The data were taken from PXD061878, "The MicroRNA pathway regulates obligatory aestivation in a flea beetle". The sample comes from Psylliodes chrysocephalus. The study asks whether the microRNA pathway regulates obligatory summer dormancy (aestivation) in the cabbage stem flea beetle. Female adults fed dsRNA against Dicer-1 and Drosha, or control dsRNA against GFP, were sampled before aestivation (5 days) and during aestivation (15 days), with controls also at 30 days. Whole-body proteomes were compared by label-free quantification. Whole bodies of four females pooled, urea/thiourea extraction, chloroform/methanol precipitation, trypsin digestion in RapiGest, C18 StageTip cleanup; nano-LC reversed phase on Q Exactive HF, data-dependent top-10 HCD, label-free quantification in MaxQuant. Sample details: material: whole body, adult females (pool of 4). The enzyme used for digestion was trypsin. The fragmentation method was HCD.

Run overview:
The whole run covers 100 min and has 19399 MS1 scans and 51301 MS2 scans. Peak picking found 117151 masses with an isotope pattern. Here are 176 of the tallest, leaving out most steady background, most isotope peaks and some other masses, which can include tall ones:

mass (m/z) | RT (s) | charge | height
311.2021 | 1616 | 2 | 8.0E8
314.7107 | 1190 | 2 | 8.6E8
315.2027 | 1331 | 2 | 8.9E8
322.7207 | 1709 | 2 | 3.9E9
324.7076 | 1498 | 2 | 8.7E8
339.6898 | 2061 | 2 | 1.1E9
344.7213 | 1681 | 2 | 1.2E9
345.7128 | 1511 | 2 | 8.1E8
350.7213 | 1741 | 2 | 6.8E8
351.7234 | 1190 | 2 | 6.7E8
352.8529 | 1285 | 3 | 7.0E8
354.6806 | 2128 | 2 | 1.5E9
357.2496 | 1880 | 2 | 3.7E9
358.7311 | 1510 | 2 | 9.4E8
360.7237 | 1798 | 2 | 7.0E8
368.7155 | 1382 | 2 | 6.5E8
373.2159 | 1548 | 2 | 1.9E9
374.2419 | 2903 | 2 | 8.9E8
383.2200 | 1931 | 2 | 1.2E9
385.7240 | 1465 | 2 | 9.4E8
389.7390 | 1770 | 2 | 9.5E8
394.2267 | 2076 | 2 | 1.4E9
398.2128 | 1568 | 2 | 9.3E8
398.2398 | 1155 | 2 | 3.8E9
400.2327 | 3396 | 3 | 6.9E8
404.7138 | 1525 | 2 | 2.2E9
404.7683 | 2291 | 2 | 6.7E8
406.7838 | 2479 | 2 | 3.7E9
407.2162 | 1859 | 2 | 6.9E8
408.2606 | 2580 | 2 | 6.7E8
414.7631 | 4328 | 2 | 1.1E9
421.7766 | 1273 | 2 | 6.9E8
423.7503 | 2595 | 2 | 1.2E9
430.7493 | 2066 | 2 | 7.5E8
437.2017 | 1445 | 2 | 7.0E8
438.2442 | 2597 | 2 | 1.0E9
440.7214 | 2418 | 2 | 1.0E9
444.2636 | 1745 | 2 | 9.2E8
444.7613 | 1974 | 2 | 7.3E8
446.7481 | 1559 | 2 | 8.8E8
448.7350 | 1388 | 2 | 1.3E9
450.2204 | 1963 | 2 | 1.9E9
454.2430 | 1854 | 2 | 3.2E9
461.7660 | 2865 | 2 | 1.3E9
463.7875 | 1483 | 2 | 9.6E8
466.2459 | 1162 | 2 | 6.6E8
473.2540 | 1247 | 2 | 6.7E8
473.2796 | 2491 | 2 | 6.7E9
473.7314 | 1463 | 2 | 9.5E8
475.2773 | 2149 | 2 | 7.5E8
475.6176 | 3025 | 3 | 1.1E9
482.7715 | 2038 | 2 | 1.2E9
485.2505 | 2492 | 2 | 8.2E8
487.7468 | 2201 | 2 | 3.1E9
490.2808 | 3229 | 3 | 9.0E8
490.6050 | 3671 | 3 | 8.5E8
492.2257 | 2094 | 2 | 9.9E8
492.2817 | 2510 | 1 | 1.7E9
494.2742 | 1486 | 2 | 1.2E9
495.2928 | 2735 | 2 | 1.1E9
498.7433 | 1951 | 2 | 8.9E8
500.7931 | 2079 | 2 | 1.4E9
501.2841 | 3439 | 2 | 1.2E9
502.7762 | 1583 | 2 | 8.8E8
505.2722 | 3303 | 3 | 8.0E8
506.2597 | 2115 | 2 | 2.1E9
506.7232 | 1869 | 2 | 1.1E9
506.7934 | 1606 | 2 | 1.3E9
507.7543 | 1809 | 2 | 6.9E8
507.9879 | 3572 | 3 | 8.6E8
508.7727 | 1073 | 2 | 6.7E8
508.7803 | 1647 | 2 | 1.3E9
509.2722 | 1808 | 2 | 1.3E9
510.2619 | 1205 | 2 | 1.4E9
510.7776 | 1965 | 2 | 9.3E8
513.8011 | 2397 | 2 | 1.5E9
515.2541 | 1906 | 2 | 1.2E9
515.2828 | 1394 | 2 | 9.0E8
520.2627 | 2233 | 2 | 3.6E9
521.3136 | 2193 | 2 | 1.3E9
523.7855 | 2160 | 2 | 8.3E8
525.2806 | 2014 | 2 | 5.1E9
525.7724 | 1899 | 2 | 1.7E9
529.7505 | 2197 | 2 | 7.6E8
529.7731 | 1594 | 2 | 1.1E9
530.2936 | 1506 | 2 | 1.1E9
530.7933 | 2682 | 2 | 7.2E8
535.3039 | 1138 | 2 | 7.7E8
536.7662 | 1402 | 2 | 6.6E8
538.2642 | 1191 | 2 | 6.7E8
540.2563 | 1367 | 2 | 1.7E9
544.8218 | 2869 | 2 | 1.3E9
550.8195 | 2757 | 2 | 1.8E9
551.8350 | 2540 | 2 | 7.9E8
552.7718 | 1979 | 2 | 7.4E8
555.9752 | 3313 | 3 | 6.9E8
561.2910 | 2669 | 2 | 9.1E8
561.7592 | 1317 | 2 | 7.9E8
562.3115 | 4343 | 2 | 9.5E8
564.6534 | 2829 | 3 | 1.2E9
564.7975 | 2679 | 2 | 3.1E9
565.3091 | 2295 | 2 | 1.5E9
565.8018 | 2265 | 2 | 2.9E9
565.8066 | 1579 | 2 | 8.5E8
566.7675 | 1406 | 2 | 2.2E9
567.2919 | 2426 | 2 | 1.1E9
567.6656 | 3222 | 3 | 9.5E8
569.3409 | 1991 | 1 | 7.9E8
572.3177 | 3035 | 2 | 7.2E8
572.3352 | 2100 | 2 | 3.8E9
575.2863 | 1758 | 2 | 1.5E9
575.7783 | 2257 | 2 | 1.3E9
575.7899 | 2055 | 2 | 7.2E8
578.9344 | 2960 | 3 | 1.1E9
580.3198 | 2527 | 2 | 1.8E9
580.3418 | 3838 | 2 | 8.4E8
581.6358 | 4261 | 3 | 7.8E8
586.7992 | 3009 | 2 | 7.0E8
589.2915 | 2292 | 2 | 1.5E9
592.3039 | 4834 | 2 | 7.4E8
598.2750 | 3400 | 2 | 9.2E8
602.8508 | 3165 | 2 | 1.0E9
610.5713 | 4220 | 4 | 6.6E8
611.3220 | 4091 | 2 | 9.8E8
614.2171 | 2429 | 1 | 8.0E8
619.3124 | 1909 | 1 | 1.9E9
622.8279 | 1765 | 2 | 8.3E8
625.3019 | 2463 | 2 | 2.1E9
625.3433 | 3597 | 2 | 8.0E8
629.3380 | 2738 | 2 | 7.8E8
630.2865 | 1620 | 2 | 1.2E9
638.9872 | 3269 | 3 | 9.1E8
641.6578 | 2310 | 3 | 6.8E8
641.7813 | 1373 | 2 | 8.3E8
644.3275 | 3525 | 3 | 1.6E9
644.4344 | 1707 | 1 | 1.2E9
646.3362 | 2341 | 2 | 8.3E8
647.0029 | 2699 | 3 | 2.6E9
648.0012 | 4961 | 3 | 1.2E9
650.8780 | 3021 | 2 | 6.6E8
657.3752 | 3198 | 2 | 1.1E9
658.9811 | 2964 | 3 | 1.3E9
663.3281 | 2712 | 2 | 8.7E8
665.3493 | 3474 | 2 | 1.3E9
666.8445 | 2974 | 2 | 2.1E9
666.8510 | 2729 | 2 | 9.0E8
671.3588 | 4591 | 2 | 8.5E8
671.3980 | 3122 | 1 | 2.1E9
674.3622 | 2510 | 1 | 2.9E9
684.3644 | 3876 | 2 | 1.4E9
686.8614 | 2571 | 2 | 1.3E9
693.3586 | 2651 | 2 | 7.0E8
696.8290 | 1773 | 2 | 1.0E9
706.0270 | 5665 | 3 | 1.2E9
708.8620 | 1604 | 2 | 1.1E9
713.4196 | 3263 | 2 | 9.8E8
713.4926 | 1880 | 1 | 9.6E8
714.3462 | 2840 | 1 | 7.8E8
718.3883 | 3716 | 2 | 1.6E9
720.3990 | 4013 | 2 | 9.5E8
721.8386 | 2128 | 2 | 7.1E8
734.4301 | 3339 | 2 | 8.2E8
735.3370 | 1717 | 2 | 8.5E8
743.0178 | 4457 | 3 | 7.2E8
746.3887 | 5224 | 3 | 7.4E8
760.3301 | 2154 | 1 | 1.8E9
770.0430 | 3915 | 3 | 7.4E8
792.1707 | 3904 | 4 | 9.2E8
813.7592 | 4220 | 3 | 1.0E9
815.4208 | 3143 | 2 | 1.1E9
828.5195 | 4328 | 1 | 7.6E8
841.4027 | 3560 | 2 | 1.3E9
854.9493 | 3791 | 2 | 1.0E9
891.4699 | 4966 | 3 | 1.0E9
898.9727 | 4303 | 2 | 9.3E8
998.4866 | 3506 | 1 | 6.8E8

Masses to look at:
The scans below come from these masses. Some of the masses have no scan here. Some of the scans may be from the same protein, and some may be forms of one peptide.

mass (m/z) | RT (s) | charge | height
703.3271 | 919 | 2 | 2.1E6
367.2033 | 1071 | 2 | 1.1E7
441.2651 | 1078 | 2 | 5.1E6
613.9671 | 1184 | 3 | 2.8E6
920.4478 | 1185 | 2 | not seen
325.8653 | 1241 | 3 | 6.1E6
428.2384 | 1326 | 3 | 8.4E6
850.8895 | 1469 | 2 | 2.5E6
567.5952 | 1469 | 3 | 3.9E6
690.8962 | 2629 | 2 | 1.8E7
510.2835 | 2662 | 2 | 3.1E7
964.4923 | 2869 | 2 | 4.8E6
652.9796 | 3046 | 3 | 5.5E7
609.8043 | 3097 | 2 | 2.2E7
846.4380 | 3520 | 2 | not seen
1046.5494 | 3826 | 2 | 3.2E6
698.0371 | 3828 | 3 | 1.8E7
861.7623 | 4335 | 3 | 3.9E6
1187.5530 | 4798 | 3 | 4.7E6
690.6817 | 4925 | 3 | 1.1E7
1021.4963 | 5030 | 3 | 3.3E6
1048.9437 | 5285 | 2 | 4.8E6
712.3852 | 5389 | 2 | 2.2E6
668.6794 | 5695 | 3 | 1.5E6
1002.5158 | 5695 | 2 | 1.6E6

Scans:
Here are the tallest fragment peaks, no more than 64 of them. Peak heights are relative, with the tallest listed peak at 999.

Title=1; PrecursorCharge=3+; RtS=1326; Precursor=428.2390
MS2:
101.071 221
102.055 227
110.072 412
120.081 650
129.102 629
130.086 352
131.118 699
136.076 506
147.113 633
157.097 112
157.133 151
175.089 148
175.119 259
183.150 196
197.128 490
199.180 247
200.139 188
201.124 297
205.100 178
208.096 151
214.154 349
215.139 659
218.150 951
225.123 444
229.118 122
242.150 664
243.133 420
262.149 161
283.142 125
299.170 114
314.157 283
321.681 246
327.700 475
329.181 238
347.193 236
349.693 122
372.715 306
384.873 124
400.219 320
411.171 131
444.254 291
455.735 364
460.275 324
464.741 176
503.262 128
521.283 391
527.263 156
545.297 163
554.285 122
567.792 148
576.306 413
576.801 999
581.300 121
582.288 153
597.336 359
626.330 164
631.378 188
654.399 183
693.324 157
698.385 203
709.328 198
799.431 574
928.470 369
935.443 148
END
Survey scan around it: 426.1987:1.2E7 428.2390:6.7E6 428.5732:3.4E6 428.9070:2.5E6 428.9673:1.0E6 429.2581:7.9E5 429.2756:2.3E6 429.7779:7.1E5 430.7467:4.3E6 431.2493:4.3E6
Peptide call: IQLETTHIEAK
Match confidence: 0.99
Source protein: Nucleosome assembly protein 1-like 1 (PSYICH_LOCUS3152, A0A9P0G8K8)
Fragment ions: 147.11 = y1 | 218.15 = y2 | 347.19 = y3 | 460.28 = y4 | 597.34 = y5 | 299.17 = y5(2+) | 698.39 = y6 | 349.69 = y6(2+) | 799.43 = y7 | 400.22 = y7(2+) | 928.47 = y8 | 464.74 = y8(2+) | 521.28 = y9(2+) | 242.15 = b2 | 129.10 = y1-18 | 130.09 = y1-17 | 200.14 = y2-18 | 201.12 = y2-17 | 329.18 = y3-18 | 455.74 = y8-18(2+) | 576.31 = y10-18(2+) | 576.80 = y10-17(2+) | 225.12 = b2-17 | 214.15 = a2 | 215.14 = LE-28 internal | 243.13 = LE internal | 101.07 = imm Q | 102.06 = imm E | 110.07 = imm H

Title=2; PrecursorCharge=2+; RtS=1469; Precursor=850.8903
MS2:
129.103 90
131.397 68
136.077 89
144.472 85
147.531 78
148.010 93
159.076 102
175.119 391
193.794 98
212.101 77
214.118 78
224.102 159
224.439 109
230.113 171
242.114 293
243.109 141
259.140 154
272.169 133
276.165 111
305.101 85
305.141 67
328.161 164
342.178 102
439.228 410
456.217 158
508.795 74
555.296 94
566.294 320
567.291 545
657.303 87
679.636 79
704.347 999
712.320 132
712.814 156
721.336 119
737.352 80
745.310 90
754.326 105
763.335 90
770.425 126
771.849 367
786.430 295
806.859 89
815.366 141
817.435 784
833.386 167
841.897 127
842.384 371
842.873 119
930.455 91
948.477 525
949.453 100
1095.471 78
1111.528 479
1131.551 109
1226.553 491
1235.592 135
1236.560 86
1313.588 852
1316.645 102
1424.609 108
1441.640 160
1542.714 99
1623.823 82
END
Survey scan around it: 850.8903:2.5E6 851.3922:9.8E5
Peptide call: ASTQSDYMLHQYTR
Match confidence: 0.99
Source protein: Aminotransferase class I/classII large domain-containing protein (PSYICH_LOCUS2442, A0A9P0G679)
Fragment ions: 175.12 = y1 | 276.17 = y2 | 439.23 = y3 | 567.29 = y4 | 704.35 = y5 | 817.44 = y6 | 948.48 = y7 | 1111.53 = y8 | 1226.55 = y9 | 1313.59 = y10 | 657.30 = y10(2+) | 1441.64 = y11 | 721.34 = y11(2+) | 1542.71 = y12 | 771.85 = y12(2+) | 815.37 = y13(2+) | 159.08 = b2 | 259.14 = y2-17 | 930.46 = y7-18 | 1424.61 = y11-17 | 712.32 = y11-18(2+) | 712.81 = y11-17(2+) | 763.34 = y12-17(2+) | 806.86 = y13-17(2+) | 242.11 = b3-18 | 841.90 = p-18(2+) | 842.38 = p-17(2+) | 212.10 = TQ-18 internal | 230.11 = TQ internal | 136.08 = imm Y

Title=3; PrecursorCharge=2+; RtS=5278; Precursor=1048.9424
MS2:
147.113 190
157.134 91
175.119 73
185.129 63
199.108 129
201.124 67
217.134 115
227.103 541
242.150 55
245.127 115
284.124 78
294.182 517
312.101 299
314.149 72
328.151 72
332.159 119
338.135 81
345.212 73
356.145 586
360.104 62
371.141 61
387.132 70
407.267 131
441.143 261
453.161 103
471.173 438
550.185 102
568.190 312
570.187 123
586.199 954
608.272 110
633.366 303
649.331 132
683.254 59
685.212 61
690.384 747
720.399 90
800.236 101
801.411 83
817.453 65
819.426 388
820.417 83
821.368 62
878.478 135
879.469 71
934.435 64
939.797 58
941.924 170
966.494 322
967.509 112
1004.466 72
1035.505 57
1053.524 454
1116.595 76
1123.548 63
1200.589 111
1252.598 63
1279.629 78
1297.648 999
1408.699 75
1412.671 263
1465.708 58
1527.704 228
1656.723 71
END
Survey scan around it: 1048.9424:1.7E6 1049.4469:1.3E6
Peptide call: C[Pyro-carbamidomethyl]APEEDDPFSFEGPEIFK
Match confidence: 0.75
Source protein: Nucleosome assembly protein 1-like 1 (PSYICH_LOCUS3152, A0A9P0G8K8), if the peptide is right
Fragment ions: 147.11 = y1 | 294.18 = y2 | 407.27 = y3 | 633.37 = y5 | 690.38 = y6 | 819.43 = y7 | 966.49 = y8 | 1053.52 = y9 | 1200.59 = y10 | 1297.65 = y11 | 649.33 = y11(2+) | 1412.67 = y12 | 1527.70 = y13 | 941.92 = y16(2+) | 312.10 = b3 | 441.14 = b4 | 570.19 = b5 | 685.21 = b6 | 800.24 = b7 | 801.41 = y7-18 | 1035.51 = y9-18 | 1279.63 = y11-18 | 199.11 = PE-28 internal | 217.13 = PF-28 internal | 227.10 = PE internal | 245.13 = PF internal | 284.12 = EGP internal | 314.15 = PFS-18 internal | 332.16 = PFS internal | 338.14 = PEE-18 internal | 356.15 = PEE internal | 360.10 = EDD internal | 471.17 = PEED internal | 586.20 = PEEDD internal | 608.27 = PFSFE internal | 683.25 = PEEDDP internal

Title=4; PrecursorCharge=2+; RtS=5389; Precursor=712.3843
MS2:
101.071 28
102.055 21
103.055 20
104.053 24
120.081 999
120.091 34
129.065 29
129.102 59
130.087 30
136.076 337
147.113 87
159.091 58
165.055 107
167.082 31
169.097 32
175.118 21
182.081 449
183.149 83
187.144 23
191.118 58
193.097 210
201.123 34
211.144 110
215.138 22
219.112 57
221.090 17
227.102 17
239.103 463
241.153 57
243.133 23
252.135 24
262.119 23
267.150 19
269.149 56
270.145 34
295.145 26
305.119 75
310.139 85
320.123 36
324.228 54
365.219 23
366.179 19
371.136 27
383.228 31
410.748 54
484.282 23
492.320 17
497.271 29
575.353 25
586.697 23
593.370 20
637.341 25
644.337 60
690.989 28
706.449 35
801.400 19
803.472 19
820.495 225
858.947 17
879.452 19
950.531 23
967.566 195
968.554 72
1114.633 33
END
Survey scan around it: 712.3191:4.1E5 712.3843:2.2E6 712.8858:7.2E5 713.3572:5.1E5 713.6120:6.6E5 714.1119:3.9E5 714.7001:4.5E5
Peptide call: LPIPATINFFAGY
Match confidence: 0.99
Source protein: D-isomer specific 2-hydroxyacid dehydrogenase NAD-binding domain-containing protein (PSYICH_LOCUS6044, A0A9P0G7R2)
Fragment ions: 182.08 = y1 | 239.10 = y2 | 310.14 = y3 | 211.14 = b2 | 324.23 = b3 | 492.32 = b5 | 593.37 = b6 | 706.45 = b7 | 820.50 = b8 | 967.57 = b9 | 1114.63 = b10 | 221.09 = y2-18 | 575.35 = b6-18 | 803.47 = b8-17 | 950.53 = b9-17 | 183.15 = a2 | 101.07 = AG-28 internal | 129.07 = AG internal | 169.10 = PA internal | 187.14 = TI-28 internal | 191.12 = FA-28 internal | 215.14 = TI internal | 219.11 = FA internal | 252.14 = PAT-18 internal | 262.12 = NF internal | 267.15 = FF-28 internal | 270.15 = PAT internal | 295.15 = FF internal | 366.18 = FFA internal | 383.23 = IPAT internal | 497.27 = PATIN internal | 644.34 = PATINF internal | 120.08 = imm F | 136.08 = imm Y

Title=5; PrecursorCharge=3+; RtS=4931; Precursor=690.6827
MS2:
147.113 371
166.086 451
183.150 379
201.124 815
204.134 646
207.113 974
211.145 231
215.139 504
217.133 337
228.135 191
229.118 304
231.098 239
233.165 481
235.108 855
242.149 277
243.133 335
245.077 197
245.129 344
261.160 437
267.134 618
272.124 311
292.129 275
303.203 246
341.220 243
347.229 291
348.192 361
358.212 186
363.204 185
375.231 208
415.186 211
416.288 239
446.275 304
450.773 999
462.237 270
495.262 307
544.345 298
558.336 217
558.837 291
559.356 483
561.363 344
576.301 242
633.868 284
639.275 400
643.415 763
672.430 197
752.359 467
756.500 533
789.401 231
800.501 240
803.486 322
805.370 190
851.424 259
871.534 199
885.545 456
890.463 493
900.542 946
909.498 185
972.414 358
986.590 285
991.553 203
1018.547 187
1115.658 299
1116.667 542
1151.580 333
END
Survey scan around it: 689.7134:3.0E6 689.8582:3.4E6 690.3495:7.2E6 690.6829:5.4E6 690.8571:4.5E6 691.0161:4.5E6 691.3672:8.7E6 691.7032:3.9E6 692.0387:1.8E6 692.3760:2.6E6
Peptide call: YALFLDDESDPLETLSLK at M+1
Match confidence: 0.90
Source protein: Hyaluronan/mRNA-binding protein domain-containing protein (PSYICH_LOCUS4431, A0A9P0CR68)
Fragment ions: 147.11 = y1 | 347.23 = y3 | 561.36 = y5 | 803.49 = y7 | 900.54 = y8 | 450.77 = y8(2+) | 235.11 = b2 | 348.19 = b3 | 495.26 = b4 | 207.11 = a2

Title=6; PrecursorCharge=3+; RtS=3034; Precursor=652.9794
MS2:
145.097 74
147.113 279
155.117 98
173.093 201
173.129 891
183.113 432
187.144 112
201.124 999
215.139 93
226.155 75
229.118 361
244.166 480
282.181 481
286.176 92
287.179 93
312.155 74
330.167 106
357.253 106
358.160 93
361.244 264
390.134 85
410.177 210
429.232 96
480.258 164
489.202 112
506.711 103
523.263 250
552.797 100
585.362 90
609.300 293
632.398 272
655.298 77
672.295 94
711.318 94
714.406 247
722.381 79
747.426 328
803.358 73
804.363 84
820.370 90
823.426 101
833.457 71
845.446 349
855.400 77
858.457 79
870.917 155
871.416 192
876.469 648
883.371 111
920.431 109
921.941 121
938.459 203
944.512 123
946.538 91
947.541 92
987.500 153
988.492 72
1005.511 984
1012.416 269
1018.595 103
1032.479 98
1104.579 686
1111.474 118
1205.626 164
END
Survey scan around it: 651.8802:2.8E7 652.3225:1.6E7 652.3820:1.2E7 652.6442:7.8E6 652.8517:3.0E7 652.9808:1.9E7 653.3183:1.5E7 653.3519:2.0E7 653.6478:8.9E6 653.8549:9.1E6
Peptide call: NKGDQEFTVDTLEASFR
Match confidence: 0.90
Source protein: Translocon-associated protein subunit alpha (PSYICH_LOCUS10644, A0A9P0GBL5)
Fragment ions: 480.26 = y4 | 609.30 = y5 | 722.38 = y6 | 823.43 = y7 | 938.46 = y8 | 921.94 = y16(2+) | 672.30 = b6
Likely interfering peptide: VTVEEDGTITIK (2+, m/z 652.85): 147.11 = y1 | 201.12 = b2 | 361.24 = y3 | 429.23 = b4 | 632.40 = y6 | 747.43 = y7 | 876.47 = y8 | 1005.51 = y9 | 1104.58 = y10 | 1205.63 = y11

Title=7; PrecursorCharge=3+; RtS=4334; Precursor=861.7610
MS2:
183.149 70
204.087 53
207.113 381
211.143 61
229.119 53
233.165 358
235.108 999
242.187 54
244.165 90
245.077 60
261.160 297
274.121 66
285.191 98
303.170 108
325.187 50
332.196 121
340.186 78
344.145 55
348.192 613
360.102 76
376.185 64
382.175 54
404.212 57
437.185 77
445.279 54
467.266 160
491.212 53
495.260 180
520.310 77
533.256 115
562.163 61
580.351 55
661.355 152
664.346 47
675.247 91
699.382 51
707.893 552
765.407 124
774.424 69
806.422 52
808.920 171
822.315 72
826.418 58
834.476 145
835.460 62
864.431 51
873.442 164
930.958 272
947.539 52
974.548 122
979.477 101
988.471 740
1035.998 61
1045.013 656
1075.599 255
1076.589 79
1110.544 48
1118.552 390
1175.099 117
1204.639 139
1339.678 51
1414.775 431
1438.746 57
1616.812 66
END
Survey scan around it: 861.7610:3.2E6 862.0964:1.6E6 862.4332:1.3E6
Peptide call: YALFLDDESDPLETLSLKEQEK
Match confidence: 0.99
Source protein: Hyaluronan/mRNA-binding protein domain-containing protein (PSYICH_LOCUS4431, A0A9P0CR68)
Fragment ions: 404.21 = y3 | 533.26 = y4 | 661.36 = y5 | 974.55 = y8 | 1075.60 = y9 | 1204.64 = y10 | 1414.78 = y12 | 707.89 = y12(2+) | 765.41 = y13(2+) | 808.92 = y14(2+) | 873.44 = y15(2+) | 930.96 = y16(2+) | 988.47 = y17(2+) | 1045.01 = y18(2+) | 1118.55 = y19(2+) | 1175.10 = y20(2+) | 235.11 = b2 | 348.19 = b3 | 495.26 = b4 | 699.38 = y12-17(2+) | 864.43 = y15-18(2+) | 1036.00 = y18-18(2+) | 207.11 = a2 | 467.27 = a4 | 183.15 = PL-28 internal | 211.14 = PL internal | 229.12 = LD internal | 233.17 = LF-28 internal | 242.19 = LK internal | 245.08 = DE internal | 261.16 = LF internal | 332.20 = ALF internal | 340.19 = PLE internal | 344.15 = LDD internal | 360.10 = DDE internal | 376.19 = FLD internal | 445.28 = ALFL internal | 491.21 = FLDD internal

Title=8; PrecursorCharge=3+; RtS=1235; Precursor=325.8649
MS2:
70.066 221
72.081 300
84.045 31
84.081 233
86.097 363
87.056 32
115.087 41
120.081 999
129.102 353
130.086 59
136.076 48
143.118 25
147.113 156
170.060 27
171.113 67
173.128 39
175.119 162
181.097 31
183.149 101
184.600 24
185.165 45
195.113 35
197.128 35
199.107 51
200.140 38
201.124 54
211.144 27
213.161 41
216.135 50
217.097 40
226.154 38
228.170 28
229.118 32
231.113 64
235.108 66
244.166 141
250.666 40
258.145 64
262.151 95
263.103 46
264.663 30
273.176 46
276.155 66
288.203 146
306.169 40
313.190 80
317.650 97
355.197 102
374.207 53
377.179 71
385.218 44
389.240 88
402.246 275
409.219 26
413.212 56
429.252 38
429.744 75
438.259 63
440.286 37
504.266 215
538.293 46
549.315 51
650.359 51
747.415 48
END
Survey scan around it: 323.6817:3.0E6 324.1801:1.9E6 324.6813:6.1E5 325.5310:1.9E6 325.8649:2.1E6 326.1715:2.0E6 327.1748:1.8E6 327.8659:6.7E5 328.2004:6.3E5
Peptide call: VKPTFNIR at M+1
Match confidence: 0.99
Source protein: Hyaluronan/mRNA-binding protein domain-containing protein (PSYICH_LOCUS4431, A0A9P0CR68)
Fragment ions: 175.12 = y1 | 288.20 = y2 | 402.25 = y3 | 549.32 = y4 | 650.36 = y5 | 747.42 = y6 | 374.21 = y6(2+) | 438.26 = y7(2+) | 228.17 = b2 | 385.22 = y3-17 | 429.25 = y7-18(2+) | 429.74 = y7-17(2+) | 211.14 = b2-17 | 171.11 = PT-28 internal | 181.10 = PT-18 internal | 199.11 = PT internal | 226.15 = KP internal | 70.07 = imm P | 72.08 = imm V | 84.08 = imm K-17 | 86.10 = imm L/I | 87.06 = imm N | 120.08 = imm F

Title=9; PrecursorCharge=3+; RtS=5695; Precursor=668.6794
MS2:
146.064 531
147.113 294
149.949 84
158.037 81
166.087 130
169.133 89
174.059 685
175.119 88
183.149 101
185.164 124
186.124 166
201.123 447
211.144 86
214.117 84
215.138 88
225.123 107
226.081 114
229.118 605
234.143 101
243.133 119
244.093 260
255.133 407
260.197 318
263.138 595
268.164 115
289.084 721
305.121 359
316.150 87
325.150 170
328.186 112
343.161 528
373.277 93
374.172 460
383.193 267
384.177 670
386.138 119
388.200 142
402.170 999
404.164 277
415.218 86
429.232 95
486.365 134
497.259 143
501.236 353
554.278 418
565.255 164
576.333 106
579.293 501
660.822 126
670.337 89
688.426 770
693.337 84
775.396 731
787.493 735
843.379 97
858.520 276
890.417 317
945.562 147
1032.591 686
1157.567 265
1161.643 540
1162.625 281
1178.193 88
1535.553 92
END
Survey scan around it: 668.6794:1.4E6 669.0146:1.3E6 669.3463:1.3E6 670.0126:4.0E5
Peptide call: [Acetyl]-MDLVENVESSAVSDLILK
Match confidence: 0.99
Source protein: Gamma-tubulin complex component (PSYICH_LOCUS13767, A0A9P0D8K7)
Fragment ions: 147.11 = y1 | 260.20 = y2 | 373.28 = y3 | 486.37 = y4 | 688.43 = y6 | 787.49 = y7 | 858.52 = y8 | 945.56 = y9 | 1032.59 = y10 | 1161.64 = y11 | 174.06 = b1 | 289.08 = b2 | 402.17 = b3 | 501.24 = b4 | 843.38 = b7 | 146.06 = a1 | 374.17 = a3 | 186.12 = NV-28 internal | 201.12 = DL-28 internal | 214.12 = NV internal | 226.08 = EN-18 internal | 229.12 = DL internal | 244.09 = EN internal | 316.15 = VES internal | 325.15 = VEN-18 internal | 328.19 = DLV internal | 343.16 = VEN internal | 415.22 = VSDL internal | 429.23 = SDLI internal

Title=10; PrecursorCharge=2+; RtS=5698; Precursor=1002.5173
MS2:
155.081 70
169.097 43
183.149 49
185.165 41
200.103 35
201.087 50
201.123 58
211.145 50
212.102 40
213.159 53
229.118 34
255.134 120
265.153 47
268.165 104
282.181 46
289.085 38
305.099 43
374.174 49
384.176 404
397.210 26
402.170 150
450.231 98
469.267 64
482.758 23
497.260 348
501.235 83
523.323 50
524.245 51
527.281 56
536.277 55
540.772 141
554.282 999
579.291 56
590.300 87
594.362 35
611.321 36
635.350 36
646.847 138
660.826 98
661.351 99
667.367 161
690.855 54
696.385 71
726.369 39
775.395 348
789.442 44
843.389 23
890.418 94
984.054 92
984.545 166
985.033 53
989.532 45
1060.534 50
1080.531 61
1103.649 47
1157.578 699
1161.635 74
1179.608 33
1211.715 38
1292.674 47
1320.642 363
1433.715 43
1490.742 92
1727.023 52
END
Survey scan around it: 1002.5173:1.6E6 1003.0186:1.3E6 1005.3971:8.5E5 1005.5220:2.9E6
The same neutral mass as scan 9, at another charge and at about the same time. Shared peaks include scan 9's b2, b3, b4, b7 and y11.
Peptide call: [Acetyl]-MDLVENVESSAVSDLILK
Match confidence: 0.60
Source protein: Gamma-tubulin complex component (PSYICH_LOCUS13767, A0A9P0D8K7), if the peptide is right
Fragment ions: 1161.64 = y11 | 289.09 = b2 | 402.17 = b3 | 501.24 = b4 | 843.39 = b7 | 374.17 = a3

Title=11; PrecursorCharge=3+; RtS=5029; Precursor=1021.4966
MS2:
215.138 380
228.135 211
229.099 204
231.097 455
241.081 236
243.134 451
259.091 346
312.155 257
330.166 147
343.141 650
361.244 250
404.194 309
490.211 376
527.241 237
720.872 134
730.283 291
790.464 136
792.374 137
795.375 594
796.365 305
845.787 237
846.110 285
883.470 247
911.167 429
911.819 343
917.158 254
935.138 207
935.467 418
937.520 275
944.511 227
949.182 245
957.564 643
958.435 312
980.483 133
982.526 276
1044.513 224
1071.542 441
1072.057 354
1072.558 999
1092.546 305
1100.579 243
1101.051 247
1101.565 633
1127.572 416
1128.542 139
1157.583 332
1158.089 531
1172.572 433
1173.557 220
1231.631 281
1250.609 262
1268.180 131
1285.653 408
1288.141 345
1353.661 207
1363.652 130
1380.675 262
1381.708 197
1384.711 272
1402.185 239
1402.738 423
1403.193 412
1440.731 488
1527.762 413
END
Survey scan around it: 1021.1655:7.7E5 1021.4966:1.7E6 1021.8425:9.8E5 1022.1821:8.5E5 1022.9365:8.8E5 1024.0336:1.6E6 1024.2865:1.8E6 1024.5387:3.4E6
Peptide call: EEPMNFILEFHFSPNEYFTNTILTK at M+1
Match confidence: 0.99
Source protein: Nucleosome assembly protein 1-like 1 (PSYICH_LOCUS3152, A0A9P0G8K8)
Fragment ions: 361.24 = y3 | 790.46 = y7 | 1440.73 = y12 | 720.87 = y12(2+) | 1527.76 = y13 | 1044.51 = y17(2+) | 1101.05 = y18(2+) | 1157.58 = y19(2+) | 1288.14 = y21(2+) | 1353.66 = y22(2+) | 1402.19 = y23(2+) | 259.09 = b2 | 241.08 = b2-18 | 730.28 = b6-18 | 231.10 = a2 | 343.14 = PMN internal | 490.21 = PMNF internal | 1158.09 = y19(2+) iso1

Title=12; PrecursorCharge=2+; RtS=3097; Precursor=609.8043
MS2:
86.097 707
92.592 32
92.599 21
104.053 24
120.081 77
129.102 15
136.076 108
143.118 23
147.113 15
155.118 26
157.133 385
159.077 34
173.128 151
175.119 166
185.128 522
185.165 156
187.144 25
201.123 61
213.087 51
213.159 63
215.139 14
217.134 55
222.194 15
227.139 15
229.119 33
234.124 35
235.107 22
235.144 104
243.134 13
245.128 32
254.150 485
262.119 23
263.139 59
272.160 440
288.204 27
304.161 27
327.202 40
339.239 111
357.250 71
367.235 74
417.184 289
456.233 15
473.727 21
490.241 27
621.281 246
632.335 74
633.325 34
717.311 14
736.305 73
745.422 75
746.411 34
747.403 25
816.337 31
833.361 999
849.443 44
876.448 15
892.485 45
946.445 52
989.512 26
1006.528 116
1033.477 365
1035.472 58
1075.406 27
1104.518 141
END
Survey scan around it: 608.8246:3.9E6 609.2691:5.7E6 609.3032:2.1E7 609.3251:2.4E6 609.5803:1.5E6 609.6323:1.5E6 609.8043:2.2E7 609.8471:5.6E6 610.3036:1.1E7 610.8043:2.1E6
Peptide call: IASLPDMWER at M+1
Match confidence: 0.99
Source protein: Aminotransferase class I/classII large domain-containing protein (PSYICH_LOCUS2442, A0A9P0G679)
Fragment ions: 175.12 = y1 | 304.16 = y2 | 490.24 = y3 | 621.28 = y4 | 736.31 = y5 | 833.36 = y6 | 417.18 = y6(2+) | 946.45 = y7 | 473.73 = y7(2+) | 1033.48 = y8 | 1104.52 = y9 | 185.13 = b2 | 272.16 = b3 | 816.34 = y6-17 | 254.15 = b3-18 | 367.24 = b4-18 | 157.13 = a2 | 159.08 = AS internal | 173.13 = SL-28 internal | 201.12 = SL internal | 213.09 = PD internal | 86.10 = imm L/I | 104.05 = imm M

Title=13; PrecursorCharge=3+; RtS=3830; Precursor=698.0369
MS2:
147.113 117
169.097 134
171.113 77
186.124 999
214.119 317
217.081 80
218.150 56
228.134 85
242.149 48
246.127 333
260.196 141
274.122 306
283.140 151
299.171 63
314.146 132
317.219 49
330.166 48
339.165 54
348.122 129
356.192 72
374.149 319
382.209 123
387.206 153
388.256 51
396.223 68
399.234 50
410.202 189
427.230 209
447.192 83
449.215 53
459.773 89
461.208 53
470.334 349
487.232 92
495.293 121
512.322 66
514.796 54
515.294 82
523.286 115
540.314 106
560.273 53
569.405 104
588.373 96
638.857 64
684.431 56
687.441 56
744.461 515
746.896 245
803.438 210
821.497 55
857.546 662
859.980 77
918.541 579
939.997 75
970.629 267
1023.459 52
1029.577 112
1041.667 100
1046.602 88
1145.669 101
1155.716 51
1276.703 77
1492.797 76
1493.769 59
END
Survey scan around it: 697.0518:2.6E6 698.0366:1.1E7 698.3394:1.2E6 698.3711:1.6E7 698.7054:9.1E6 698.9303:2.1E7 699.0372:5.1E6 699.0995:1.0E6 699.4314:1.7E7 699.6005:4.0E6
Peptide call: NVC[Carbamidomethyl]LLSEMVQPHDVPILK
Match confidence: 0.99
Source protein: Nucleosome assembly protein 1-like 1 (PSYICH_LOCUS3152, A0A9P0G8K8)
Fragment ions: 147.11 = y1 | 260.20 = y2 | 470.33 = y4 | 569.41 = y5 | 684.43 = y6 | 821.50 = y7 | 918.54 = y8 | 459.77 = y8(2+) | 1046.60 = y9 | 1145.67 = y10 | 1276.70 = y11 | 638.86 = y11(2+) | 1492.80 = y13 | 746.90 = y13(2+) | 803.44 = y14(2+) | 859.98 = y15(2+) | 940.00 = y16(2+) | 214.12 = b2 | 374.15 = b3 | 487.23 = b4 | 1029.58 = y9-17 | 514.80 = y9-18(2+) | 515.29 = y9-17(2+) | 186.12 = a2 | 217.08 = SE internal | 228.13 = VQ internal | 246.13 = C[Carbamidomethyl]L-28 internal | 274.12 = C[Carbamidomethyl]L internal | 330.17 = LSE internal | 348.12 = SEM internal | 387.21 = C[Carbamidomethyl]LL internal | 447.19 = SEMV internal | 449.22 = PHDV internal | 461.21 = LSEM internal
Likely interfering peptide: LGANAILGVSLAVAK (2+, m/z 698.93): 171.11 = b2 | 218.15 = y2 | 242.15 = b3 | 317.22 = y3 | 356.19 = b4 | 388.26 = y4 | 427.23 = b5 | 540.31 = b6 | 588.37 = y6 | 687.44 = y7 | 744.46 = y8 | 857.55 = y9 | 970.63 = y10 | 1041.67 = y11 | 1155.72 = y12

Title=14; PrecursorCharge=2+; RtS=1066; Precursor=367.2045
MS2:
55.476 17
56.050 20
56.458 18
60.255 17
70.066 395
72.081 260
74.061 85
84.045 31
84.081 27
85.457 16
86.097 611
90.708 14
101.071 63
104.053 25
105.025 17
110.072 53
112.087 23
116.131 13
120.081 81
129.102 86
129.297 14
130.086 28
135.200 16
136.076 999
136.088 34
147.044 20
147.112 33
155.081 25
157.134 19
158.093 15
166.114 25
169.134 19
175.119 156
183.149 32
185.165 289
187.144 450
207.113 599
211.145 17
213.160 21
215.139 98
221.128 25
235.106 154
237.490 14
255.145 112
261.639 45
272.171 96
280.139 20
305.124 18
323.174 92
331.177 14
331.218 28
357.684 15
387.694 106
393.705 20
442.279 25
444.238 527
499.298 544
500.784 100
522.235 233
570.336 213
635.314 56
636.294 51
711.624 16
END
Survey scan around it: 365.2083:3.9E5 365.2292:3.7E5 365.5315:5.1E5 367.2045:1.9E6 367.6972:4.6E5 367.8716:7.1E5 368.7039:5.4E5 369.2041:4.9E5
Peptide call: YAGGIPR
Match confidence: 0.98
Source protein: Aminotransferase class I/classII large domain-containing protein (PSYICH_LOCUS2442, A0A9P0G679)
Fragment ions: 175.12 = y1 | 272.17 = y2 | 442.28 = y4 | 499.30 = y5 | 570.34 = y6 | 235.11 = b2 | 158.09 = y1-17 | 255.15 = y2-17 | 207.11 = a2 | 183.15 = IP-28 internal | 211.15 = IP internal | 70.07 = imm P | 86.10 = imm L/I | 112.09 = imm R-17 | 136.08 = imm Y

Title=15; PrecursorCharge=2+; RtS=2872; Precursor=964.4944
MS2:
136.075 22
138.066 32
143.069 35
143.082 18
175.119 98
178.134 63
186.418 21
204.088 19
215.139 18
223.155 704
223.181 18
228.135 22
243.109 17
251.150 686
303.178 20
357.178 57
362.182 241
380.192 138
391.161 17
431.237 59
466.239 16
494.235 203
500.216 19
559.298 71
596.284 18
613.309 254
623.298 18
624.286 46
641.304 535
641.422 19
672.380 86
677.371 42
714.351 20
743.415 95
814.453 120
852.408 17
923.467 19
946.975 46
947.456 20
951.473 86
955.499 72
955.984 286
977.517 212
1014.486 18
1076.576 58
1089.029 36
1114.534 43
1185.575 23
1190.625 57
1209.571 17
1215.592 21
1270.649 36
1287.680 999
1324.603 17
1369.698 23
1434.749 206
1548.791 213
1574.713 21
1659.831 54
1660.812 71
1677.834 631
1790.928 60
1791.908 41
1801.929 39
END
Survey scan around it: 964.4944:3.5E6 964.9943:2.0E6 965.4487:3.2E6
Peptide call: HIENFPNVYAALQQQR
Match confidence: 0.99
Source protein: Nucleosome assembly protein 1-like 1 (PSYICH_LOCUS3152, A0A9P0G8K8)
Fragment ions: 175.12 = y1 | 303.18 = y2 | 431.24 = y3 | 559.30 = y4 | 672.38 = y5 | 743.42 = y6 | 814.45 = y7 | 977.52 = y8 | 1076.58 = y9 | 1190.63 = y10 | 1287.68 = y11 | 1434.75 = y12 | 1548.79 = y13 | 1677.83 = y14 | 1790.93 = y15 | 251.15 = b2 | 380.19 = b3 | 494.24 = b4 | 641.30 = b5 | 852.41 = b7 | 951.47 = b8 | 1114.53 = b9 | 1185.58 = b10 | 1369.70 = b12 | 1270.65 = y11-17 | 1659.83 = y14-18 | 1660.81 = y14-17 | 362.18 = b3-18 | 623.30 = b5-18 | 223.16 = a2 | 466.24 = a4 | 613.31 = a5 | 923.47 = a8 | 955.98 = p-17(2+) | 143.08 = AA internal | 357.18 = IEN internal | 391.16 = ENF internal | 136.08 = imm Y

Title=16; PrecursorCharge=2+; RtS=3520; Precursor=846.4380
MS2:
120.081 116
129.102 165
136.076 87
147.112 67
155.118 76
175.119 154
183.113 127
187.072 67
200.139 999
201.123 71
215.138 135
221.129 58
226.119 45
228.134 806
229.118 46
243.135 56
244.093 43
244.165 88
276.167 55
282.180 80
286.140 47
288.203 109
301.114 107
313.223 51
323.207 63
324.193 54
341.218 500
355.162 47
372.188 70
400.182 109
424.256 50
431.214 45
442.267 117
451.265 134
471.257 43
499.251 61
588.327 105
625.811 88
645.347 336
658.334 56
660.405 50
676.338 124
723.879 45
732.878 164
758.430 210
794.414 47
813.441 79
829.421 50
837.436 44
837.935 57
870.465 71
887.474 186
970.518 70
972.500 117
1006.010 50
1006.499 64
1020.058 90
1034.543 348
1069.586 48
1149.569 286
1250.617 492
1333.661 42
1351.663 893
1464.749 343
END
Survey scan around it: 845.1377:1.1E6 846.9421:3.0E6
Peptide call: NLLTTDFEIGHYIR
Match confidence: 0.99
Source protein: Nucleosome assembly protein 1-like 1 (PSYICH_LOCUS3152, A0A9P0G8K8)
Fragment ions: 175.12 = y1 | 288.20 = y2 | 451.27 = y3 | 588.33 = y4 | 645.35 = y5 | 758.43 = y6 | 887.47 = y7 | 1034.54 = y8 | 1149.57 = y9 | 1250.62 = y10 | 625.81 = y10(2+) | 1351.66 = y11 | 676.34 = y11(2+) | 1464.75 = y12 | 732.88 = y12(2+) | 228.13 = b2 | 341.22 = b3 | 442.27 = b4 | 658.33 = b6 | 1333.66 = y11-18 | 723.88 = y12-18(2+) | 323.21 = b3-18 | 324.19 = b3-17 | 424.26 = b4-18 | 200.14 = a2 | 313.22 = a3 | 837.44 = p-18(2+) | 837.94 = p-17(2+) | 215.14 = LT internal | 243.14 = EI internal | 431.21 = LTTD internal | 120.08 = imm F | 136.08 = imm Y
Likely interfering peptide: GGGEVVVTVNPVESLKPVDLTDQGK (3+, m/z 846.45): 147.11 = y1 | 301.11 = b4 | 400.18 = b5 | 499.25 = b6 | 972.50 = y9

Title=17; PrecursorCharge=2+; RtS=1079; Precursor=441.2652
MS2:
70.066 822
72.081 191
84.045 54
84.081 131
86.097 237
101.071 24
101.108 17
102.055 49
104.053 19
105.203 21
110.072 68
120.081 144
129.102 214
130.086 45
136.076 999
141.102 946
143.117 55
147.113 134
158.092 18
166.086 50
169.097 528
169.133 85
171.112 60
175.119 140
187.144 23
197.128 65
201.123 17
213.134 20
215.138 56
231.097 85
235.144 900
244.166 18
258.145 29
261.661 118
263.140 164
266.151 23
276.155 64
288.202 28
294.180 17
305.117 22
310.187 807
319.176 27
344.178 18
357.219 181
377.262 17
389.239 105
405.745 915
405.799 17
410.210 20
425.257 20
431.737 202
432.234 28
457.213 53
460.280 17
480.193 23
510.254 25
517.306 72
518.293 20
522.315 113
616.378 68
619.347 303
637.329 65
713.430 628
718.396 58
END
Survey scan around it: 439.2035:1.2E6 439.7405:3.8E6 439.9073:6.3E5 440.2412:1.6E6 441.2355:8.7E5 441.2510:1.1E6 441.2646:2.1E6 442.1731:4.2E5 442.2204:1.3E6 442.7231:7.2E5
Peptide call: APPVQTIR
Match confidence: 0.98
Source protein: Uncharacterized protein (PSYICH_LOCUS5490, A0A9P0G9A7)
Fragment ions: 175.12 = y1 | 288.20 = y2 | 517.31 = y4 | 616.38 = y5 | 713.43 = y6 | 357.22 = y6(2+) | 405.75 = y7(2+) | 169.10 = b2 | 266.15 = b3 | 158.09 = y1-17 | 141.10 = a2 | 169.13 = PV-28 internal | 187.14 = TI-28 internal | 197.13 = PV internal | 215.14 = TI internal | 294.18 = PPV internal | 70.07 = imm P | 72.08 = imm V | 84.05 = imm Q-17 | 86.10 = imm L/I | 101.07 = imm Q

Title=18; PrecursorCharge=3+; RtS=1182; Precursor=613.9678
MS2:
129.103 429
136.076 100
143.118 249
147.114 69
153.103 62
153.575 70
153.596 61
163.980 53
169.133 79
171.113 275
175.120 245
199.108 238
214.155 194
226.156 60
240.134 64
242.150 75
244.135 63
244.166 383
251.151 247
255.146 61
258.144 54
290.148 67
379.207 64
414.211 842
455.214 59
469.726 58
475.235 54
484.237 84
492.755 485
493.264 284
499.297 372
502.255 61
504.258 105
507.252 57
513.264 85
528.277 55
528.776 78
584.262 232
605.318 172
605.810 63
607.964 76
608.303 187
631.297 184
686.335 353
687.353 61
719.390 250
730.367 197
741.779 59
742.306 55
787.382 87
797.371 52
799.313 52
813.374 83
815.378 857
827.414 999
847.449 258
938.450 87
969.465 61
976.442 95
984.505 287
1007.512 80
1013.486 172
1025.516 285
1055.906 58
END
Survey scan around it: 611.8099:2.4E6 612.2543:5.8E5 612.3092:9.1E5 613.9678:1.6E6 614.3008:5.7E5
Peptide call: KEEVEAEPTPVEEEPK
Match confidence: 0.99
Source protein: Hyaluronan/mRNA-binding protein domain-containing protein (PSYICH_LOCUS4431, A0A9P0CR68)
Fragment ions: 147.11 = y1 | 244.17 = y2 | 502.26 = y4 | 631.30 = y5 | 730.37 = y6 | 827.41 = y7 | 414.21 = y7(2+) | 1025.52 = y9 | 513.26 = y9(2+) | 258.14 = b2 | 686.34 = b6 | 815.38 = b7 | 1013.49 = b9 | 507.25 = b9(2+) | 129.10 = y1-18 | 226.16 = y2-18 | 484.24 = y4-18 | 1007.51 = y9-18 | 504.26 = y9-18(2+) | 240.13 = b2-18 | 797.37 = b7-18 | 787.38 = a7 | 607.96 = p-18(3+) | 608.30 = p-17(3+) | 171.11 = PT-28 internal | 199.11 = PT internal | 455.21 = PVEE internal | 584.26 = PVEEE internal

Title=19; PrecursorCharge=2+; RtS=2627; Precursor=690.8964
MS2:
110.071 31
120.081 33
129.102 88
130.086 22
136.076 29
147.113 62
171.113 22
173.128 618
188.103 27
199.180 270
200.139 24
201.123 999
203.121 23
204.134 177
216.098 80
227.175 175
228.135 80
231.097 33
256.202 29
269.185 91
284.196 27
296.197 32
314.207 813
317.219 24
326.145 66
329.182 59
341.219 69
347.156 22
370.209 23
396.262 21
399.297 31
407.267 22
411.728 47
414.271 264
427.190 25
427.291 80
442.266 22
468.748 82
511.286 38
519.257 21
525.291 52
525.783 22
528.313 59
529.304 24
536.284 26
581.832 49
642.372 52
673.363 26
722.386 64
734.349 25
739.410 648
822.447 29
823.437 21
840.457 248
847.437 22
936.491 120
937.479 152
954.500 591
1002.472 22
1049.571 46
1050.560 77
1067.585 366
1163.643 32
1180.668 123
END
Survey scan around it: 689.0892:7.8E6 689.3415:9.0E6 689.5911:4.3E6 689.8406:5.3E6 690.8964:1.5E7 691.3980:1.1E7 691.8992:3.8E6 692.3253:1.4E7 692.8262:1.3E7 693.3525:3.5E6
Peptide call: SIIINTPNNPLGK
Match confidence: 0.99
Source protein: Aminotransferase class I/classII large domain-containing protein (PSYICH_LOCUS2442, A0A9P0G679)
Fragment ions: 147.11 = y1 | 204.13 = y2 | 317.22 = y3 | 414.27 = y4 | 528.31 = y5 | 739.41 = y7 | 370.21 = y7(2+) | 840.46 = y8 | 954.50 = y9 | 1067.59 = y10 | 1180.67 = y11 | 201.12 = b2 | 314.21 = b3 | 427.29 = b4 | 129.10 = y1-18 | 130.09 = y1-17 | 396.26 = y4-18 | 511.29 = y5-17 | 722.39 = y7-17 | 822.45 = y8-18 | 823.44 = y8-17 | 411.73 = y8-18(2+) | 936.49 = y9-18 | 937.48 = y9-17 | 468.75 = y9-18(2+) | 1049.57 = y10-18 | 1050.56 = y10-17 | 525.29 = y10-18(2+) | 525.78 = y10-17(2+) | 1163.64 = y11-17 | 581.83 = y11-18(2+) | 296.20 = b3-18 | 173.13 = a2 | 399.30 = a4 | 171.11 = LG internal | 188.10 = NT-28 internal | 199.18 = II-28 internal | 200.14 = IN-28 internal | 216.10 = NT internal | 227.18 = II internal | 228.14 = IN internal | 326.15 = PNN internal | 329.18 = INT internal | 341.22 = IIN internal | 427.19 = NTPN internal | 442.27 = IINT internal | 536.28 = PNNPL internal

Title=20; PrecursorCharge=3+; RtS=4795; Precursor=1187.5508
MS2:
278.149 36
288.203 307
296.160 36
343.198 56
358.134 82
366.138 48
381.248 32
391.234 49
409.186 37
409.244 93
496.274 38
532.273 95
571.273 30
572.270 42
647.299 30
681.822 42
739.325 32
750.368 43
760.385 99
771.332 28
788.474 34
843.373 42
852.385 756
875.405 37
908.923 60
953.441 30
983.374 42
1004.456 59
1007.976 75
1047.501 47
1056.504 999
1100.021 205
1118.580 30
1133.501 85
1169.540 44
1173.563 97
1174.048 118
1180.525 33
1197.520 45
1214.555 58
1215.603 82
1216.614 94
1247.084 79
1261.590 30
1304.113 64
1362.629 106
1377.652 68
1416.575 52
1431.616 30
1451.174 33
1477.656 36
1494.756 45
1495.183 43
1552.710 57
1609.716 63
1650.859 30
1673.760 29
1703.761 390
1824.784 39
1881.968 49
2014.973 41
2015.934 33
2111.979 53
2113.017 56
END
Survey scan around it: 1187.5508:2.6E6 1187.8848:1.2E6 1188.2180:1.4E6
Peptide call: TIQNDSFFNFFSPPTIPEDTKEEDLDEDLR at M+1
Match confidence: 0.95
Source protein: Nucleosome assembly protein 1-like 1 (PSYICH_LOCUS3152, A0A9P0G8K8)
Fragment ions: 288.20 = y2 | 532.27 = y4 | 647.30 = y5 | 760.39 = y6 | 875.41 = y7 | 1004.46 = y8 | 1133.50 = y9 | 1261.59 = y10 | 1362.63 = y11 | 681.82 = y11(2+) | 1477.66 = y12 | 739.33 = y12(2+) | 1703.76 = y14 | 852.39 = y14(2+) | 908.92 = y15(2+) | 2014.97 = y17 | 1007.98 = y17(2+) | 2111.98 = y18 | 1056.50 = y18(2+) | 1100.02 = y19(2+) | 1173.56 = y20(2+) | 1247.08 = y21(2+) | 1304.11 = y22(2+) | 1377.65 = y23(2+) | 1451.17 = y24(2+) | 343.20 = b3 | 572.27 = b5 | 953.44 = b8 | 1214.56 = b10 | 843.37 = y14-18(2+) | 1047.50 = y18-18(2+) | 1197.52 = b10-17 | 1431.62 = b12-17 | 278.15 = PPT-18 internal | 296.16 = PPT internal | 358.13 = QND internal | 409.19 = FFN internal | 409.24 = PPTI internal | 571.27 = PEDTK internal

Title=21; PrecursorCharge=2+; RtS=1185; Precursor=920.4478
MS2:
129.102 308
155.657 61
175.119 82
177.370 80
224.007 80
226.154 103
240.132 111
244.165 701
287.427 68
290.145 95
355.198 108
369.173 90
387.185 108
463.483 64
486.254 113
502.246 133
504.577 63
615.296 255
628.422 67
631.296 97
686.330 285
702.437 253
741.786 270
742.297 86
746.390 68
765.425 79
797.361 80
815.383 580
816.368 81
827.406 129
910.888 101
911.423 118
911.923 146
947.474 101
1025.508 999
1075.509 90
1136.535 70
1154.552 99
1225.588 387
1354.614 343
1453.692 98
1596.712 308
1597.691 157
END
Same neutral mass as scan 18, in a different charge state and at about the same time. Shared peaks include scan 18's b6, b7, y2, y4, y5, y7 and y9.
Peptide call: KEEVEAEPTPVEEEPK
Match confidence: 0.99
Source protein: Hyaluronan/mRNA-binding protein domain-containing protein (PSYICH_LOCUS4431, A0A9P0CR68)
Fragment ions: 244.17 = y2 | 502.25 = y4 | 631.30 = y5 | 827.41 = y7 | 1025.51 = y9 | 1154.55 = y10 | 1225.59 = y11 | 1354.61 = y12 | 1453.69 = y13 | 387.19 = b3 | 486.25 = b4 | 615.30 = b5 | 686.33 = b6 | 815.38 = b7 | 1596.71 = b14 | 129.10 = y1-18 | 226.15 = y2-18 | 355.20 = y3-18 | 1136.54 = y10-18 | 240.13 = b2-18 | 369.17 = b3-18 | 797.36 = b7-18 | 911.42 = p-18(2+) | 911.92 = p-17(2+)

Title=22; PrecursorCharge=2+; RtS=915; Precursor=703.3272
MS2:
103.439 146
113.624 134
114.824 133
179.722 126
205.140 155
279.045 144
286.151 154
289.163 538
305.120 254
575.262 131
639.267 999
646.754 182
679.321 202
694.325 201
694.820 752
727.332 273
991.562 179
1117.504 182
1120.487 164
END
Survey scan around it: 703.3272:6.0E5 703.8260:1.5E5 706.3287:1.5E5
Peptide call: REPATGDNFENR
Match confidence: 0.60
Source protein: Hyaluronan/mRNA-binding protein domain-containing protein (PSYICH_LOCUS4431, A0A9P0CR68), if the peptide is right
Fragment ions: 289.16 = y2 | 679.32 = y5 | 1120.49 = y10 | 286.15 = b2 | 727.33 = b7 | 1117.50 = b10 | 694.33 = p-18(2+) | 694.82 = p-17(2+)

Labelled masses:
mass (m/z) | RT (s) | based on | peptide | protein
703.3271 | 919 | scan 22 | REPATGDNFENR (uncertain) | Hyaluronan/mRNA-binding protein domain-containing protein (A0A9P0CR68), if the peptide is right
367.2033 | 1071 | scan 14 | YAGGIPR | Aminotransferase class I/classII large domain-containing protein (A0A9P0G679)
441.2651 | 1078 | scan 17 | APPVQTIR | Uncharacterized protein (A0A9P0G9A7)
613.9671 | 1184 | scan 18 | KEEVEAEPTPVEEEPK | Hyaluronan/mRNA-binding protein domain-containing protein (A0A9P0CR68)
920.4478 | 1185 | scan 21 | KEEVEAEPTPVEEEPK | Hyaluronan/mRNA-binding protein domain-containing protein (A0A9P0CR68)
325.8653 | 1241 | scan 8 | VKPTFNIR at M+1 | Hyaluronan/mRNA-binding protein domain-containing protein (A0A9P0CR68)
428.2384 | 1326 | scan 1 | IQLETTHIEAK | Nucleosome assembly protein 1-like 1 (A0A9P0G8K8)
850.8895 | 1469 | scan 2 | ASTQSDYMLHQYTR | Aminotransferase class I/classII large domain-containing protein (A0A9P0G679)
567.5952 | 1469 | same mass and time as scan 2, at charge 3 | ASTQSDYMLHQYTR | Aminotransferase class I/classII large domain-containing protein (A0A9P0G679)
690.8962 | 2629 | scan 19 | SIIINTPNNPLGK | Aminotransferase class I/classII large domain-containing protein (A0A9P0G679)
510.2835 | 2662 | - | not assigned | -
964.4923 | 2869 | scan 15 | HIENFPNVYAALQQQR | Nucleosome assembly protein 1-like 1 (A0A9P0G8K8)
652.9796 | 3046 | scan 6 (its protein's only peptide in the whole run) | NKGDQEFTVDTLEASFR | Translocon-associated protein subunit alpha (A0A9P0GBL5) (rests on one peptide)
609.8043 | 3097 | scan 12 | IASLPDMWER at M+1 | Aminotransferase class I/classII large domain-containing protein (A0A9P0G679)
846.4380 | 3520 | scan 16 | NLLTTDFEIGHYIR | Nucleosome assembly protein 1-like 1 (A0A9P0G8K8)
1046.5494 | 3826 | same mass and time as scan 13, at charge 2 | NVC[Carbamidomethyl]LLSEMVQPHDVPILK | Nucleosome assembly protein 1-like 1 (A0A9P0G8K8)
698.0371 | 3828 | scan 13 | NVC[Carbamidomethyl]LLSEMVQPHDVPILK | Nucleosome assembly protein 1-like 1 (A0A9P0G8K8)
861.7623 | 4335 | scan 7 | YALFLDDESDPLETLSLKEQEK | Hyaluronan/mRNA-binding protein domain-containing protein (A0A9P0CR68)
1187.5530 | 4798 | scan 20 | TIQNDSFFNFFSPPTIPEDTKEEDLDEDLR at M+1 | Nucleosome assembly protein 1-like 1 (A0A9P0G8K8)
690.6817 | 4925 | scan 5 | YALFLDDESDPLETLSLK at M+1 | Hyaluronan/mRNA-binding protein domain-containing protein (A0A9P0CR68)
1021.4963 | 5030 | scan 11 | EEPMNFILEFHFSPNEYFTNTILTK at M+1 | Nucleosome assembly protein 1-like 1 (A0A9P0G8K8)
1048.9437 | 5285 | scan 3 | C[Pyro-carbamidomethyl]APEEDDPFSFEGPEIFK (uncertain) | Nucleosome assembly protein 1-like 1 (A0A9P0G8K8), if the peptide is right
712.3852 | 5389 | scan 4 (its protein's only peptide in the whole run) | LPIPATINFFAGY | D-isomer specific 2-hydroxyacid dehydrogenase NAD-binding domain-containing protein (A0A9P0G7R2) (rests on one peptide)
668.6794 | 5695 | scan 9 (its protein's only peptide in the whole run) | [Acetyl]-MDLVENVESSAVSDLILK | Gamma-tubulin complex component (A0A9P0D8K7) (rests on one peptide)
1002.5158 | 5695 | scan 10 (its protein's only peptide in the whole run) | [Acetyl]-MDLVENVESSAVSDLILK (uncertain) | Gamma-tubulin complex component (A0A9P0D8K7), if the peptide is right (rests on one peptide)

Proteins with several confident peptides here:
- Scans 1, 11, 13, 15, 16 and 20: 6 peptides of Nucleosome assembly protein 1-like 1 (PSYICH_LOCUS3152, A0A9P0G8K8). These scans cover residues 30-45, 67-77, 159-176, 187-211 and 271-314 of its 372 residues. Scan 3 may belong here too.
- Scans 2, 12, 14 and 19: 4 peptides of Aminotransferase class I/classII large domain-containing protein (PSYICH_LOCUS2442, A0A9P0G679). These scans cover residues 88-101, 170-176, 212-224 and 264-273 of its 457 residues.
- Scans 5, 7, 8, 18 and 21: 4 peptides of Hyaluronan/mRNA-binding protein domain-containing protein (PSYICH_LOCUS4431, A0A9P0CR68). These scans cover residues 13-34, 271-286 and 301-308 of its 463 residues. Scan 22 may belong here too.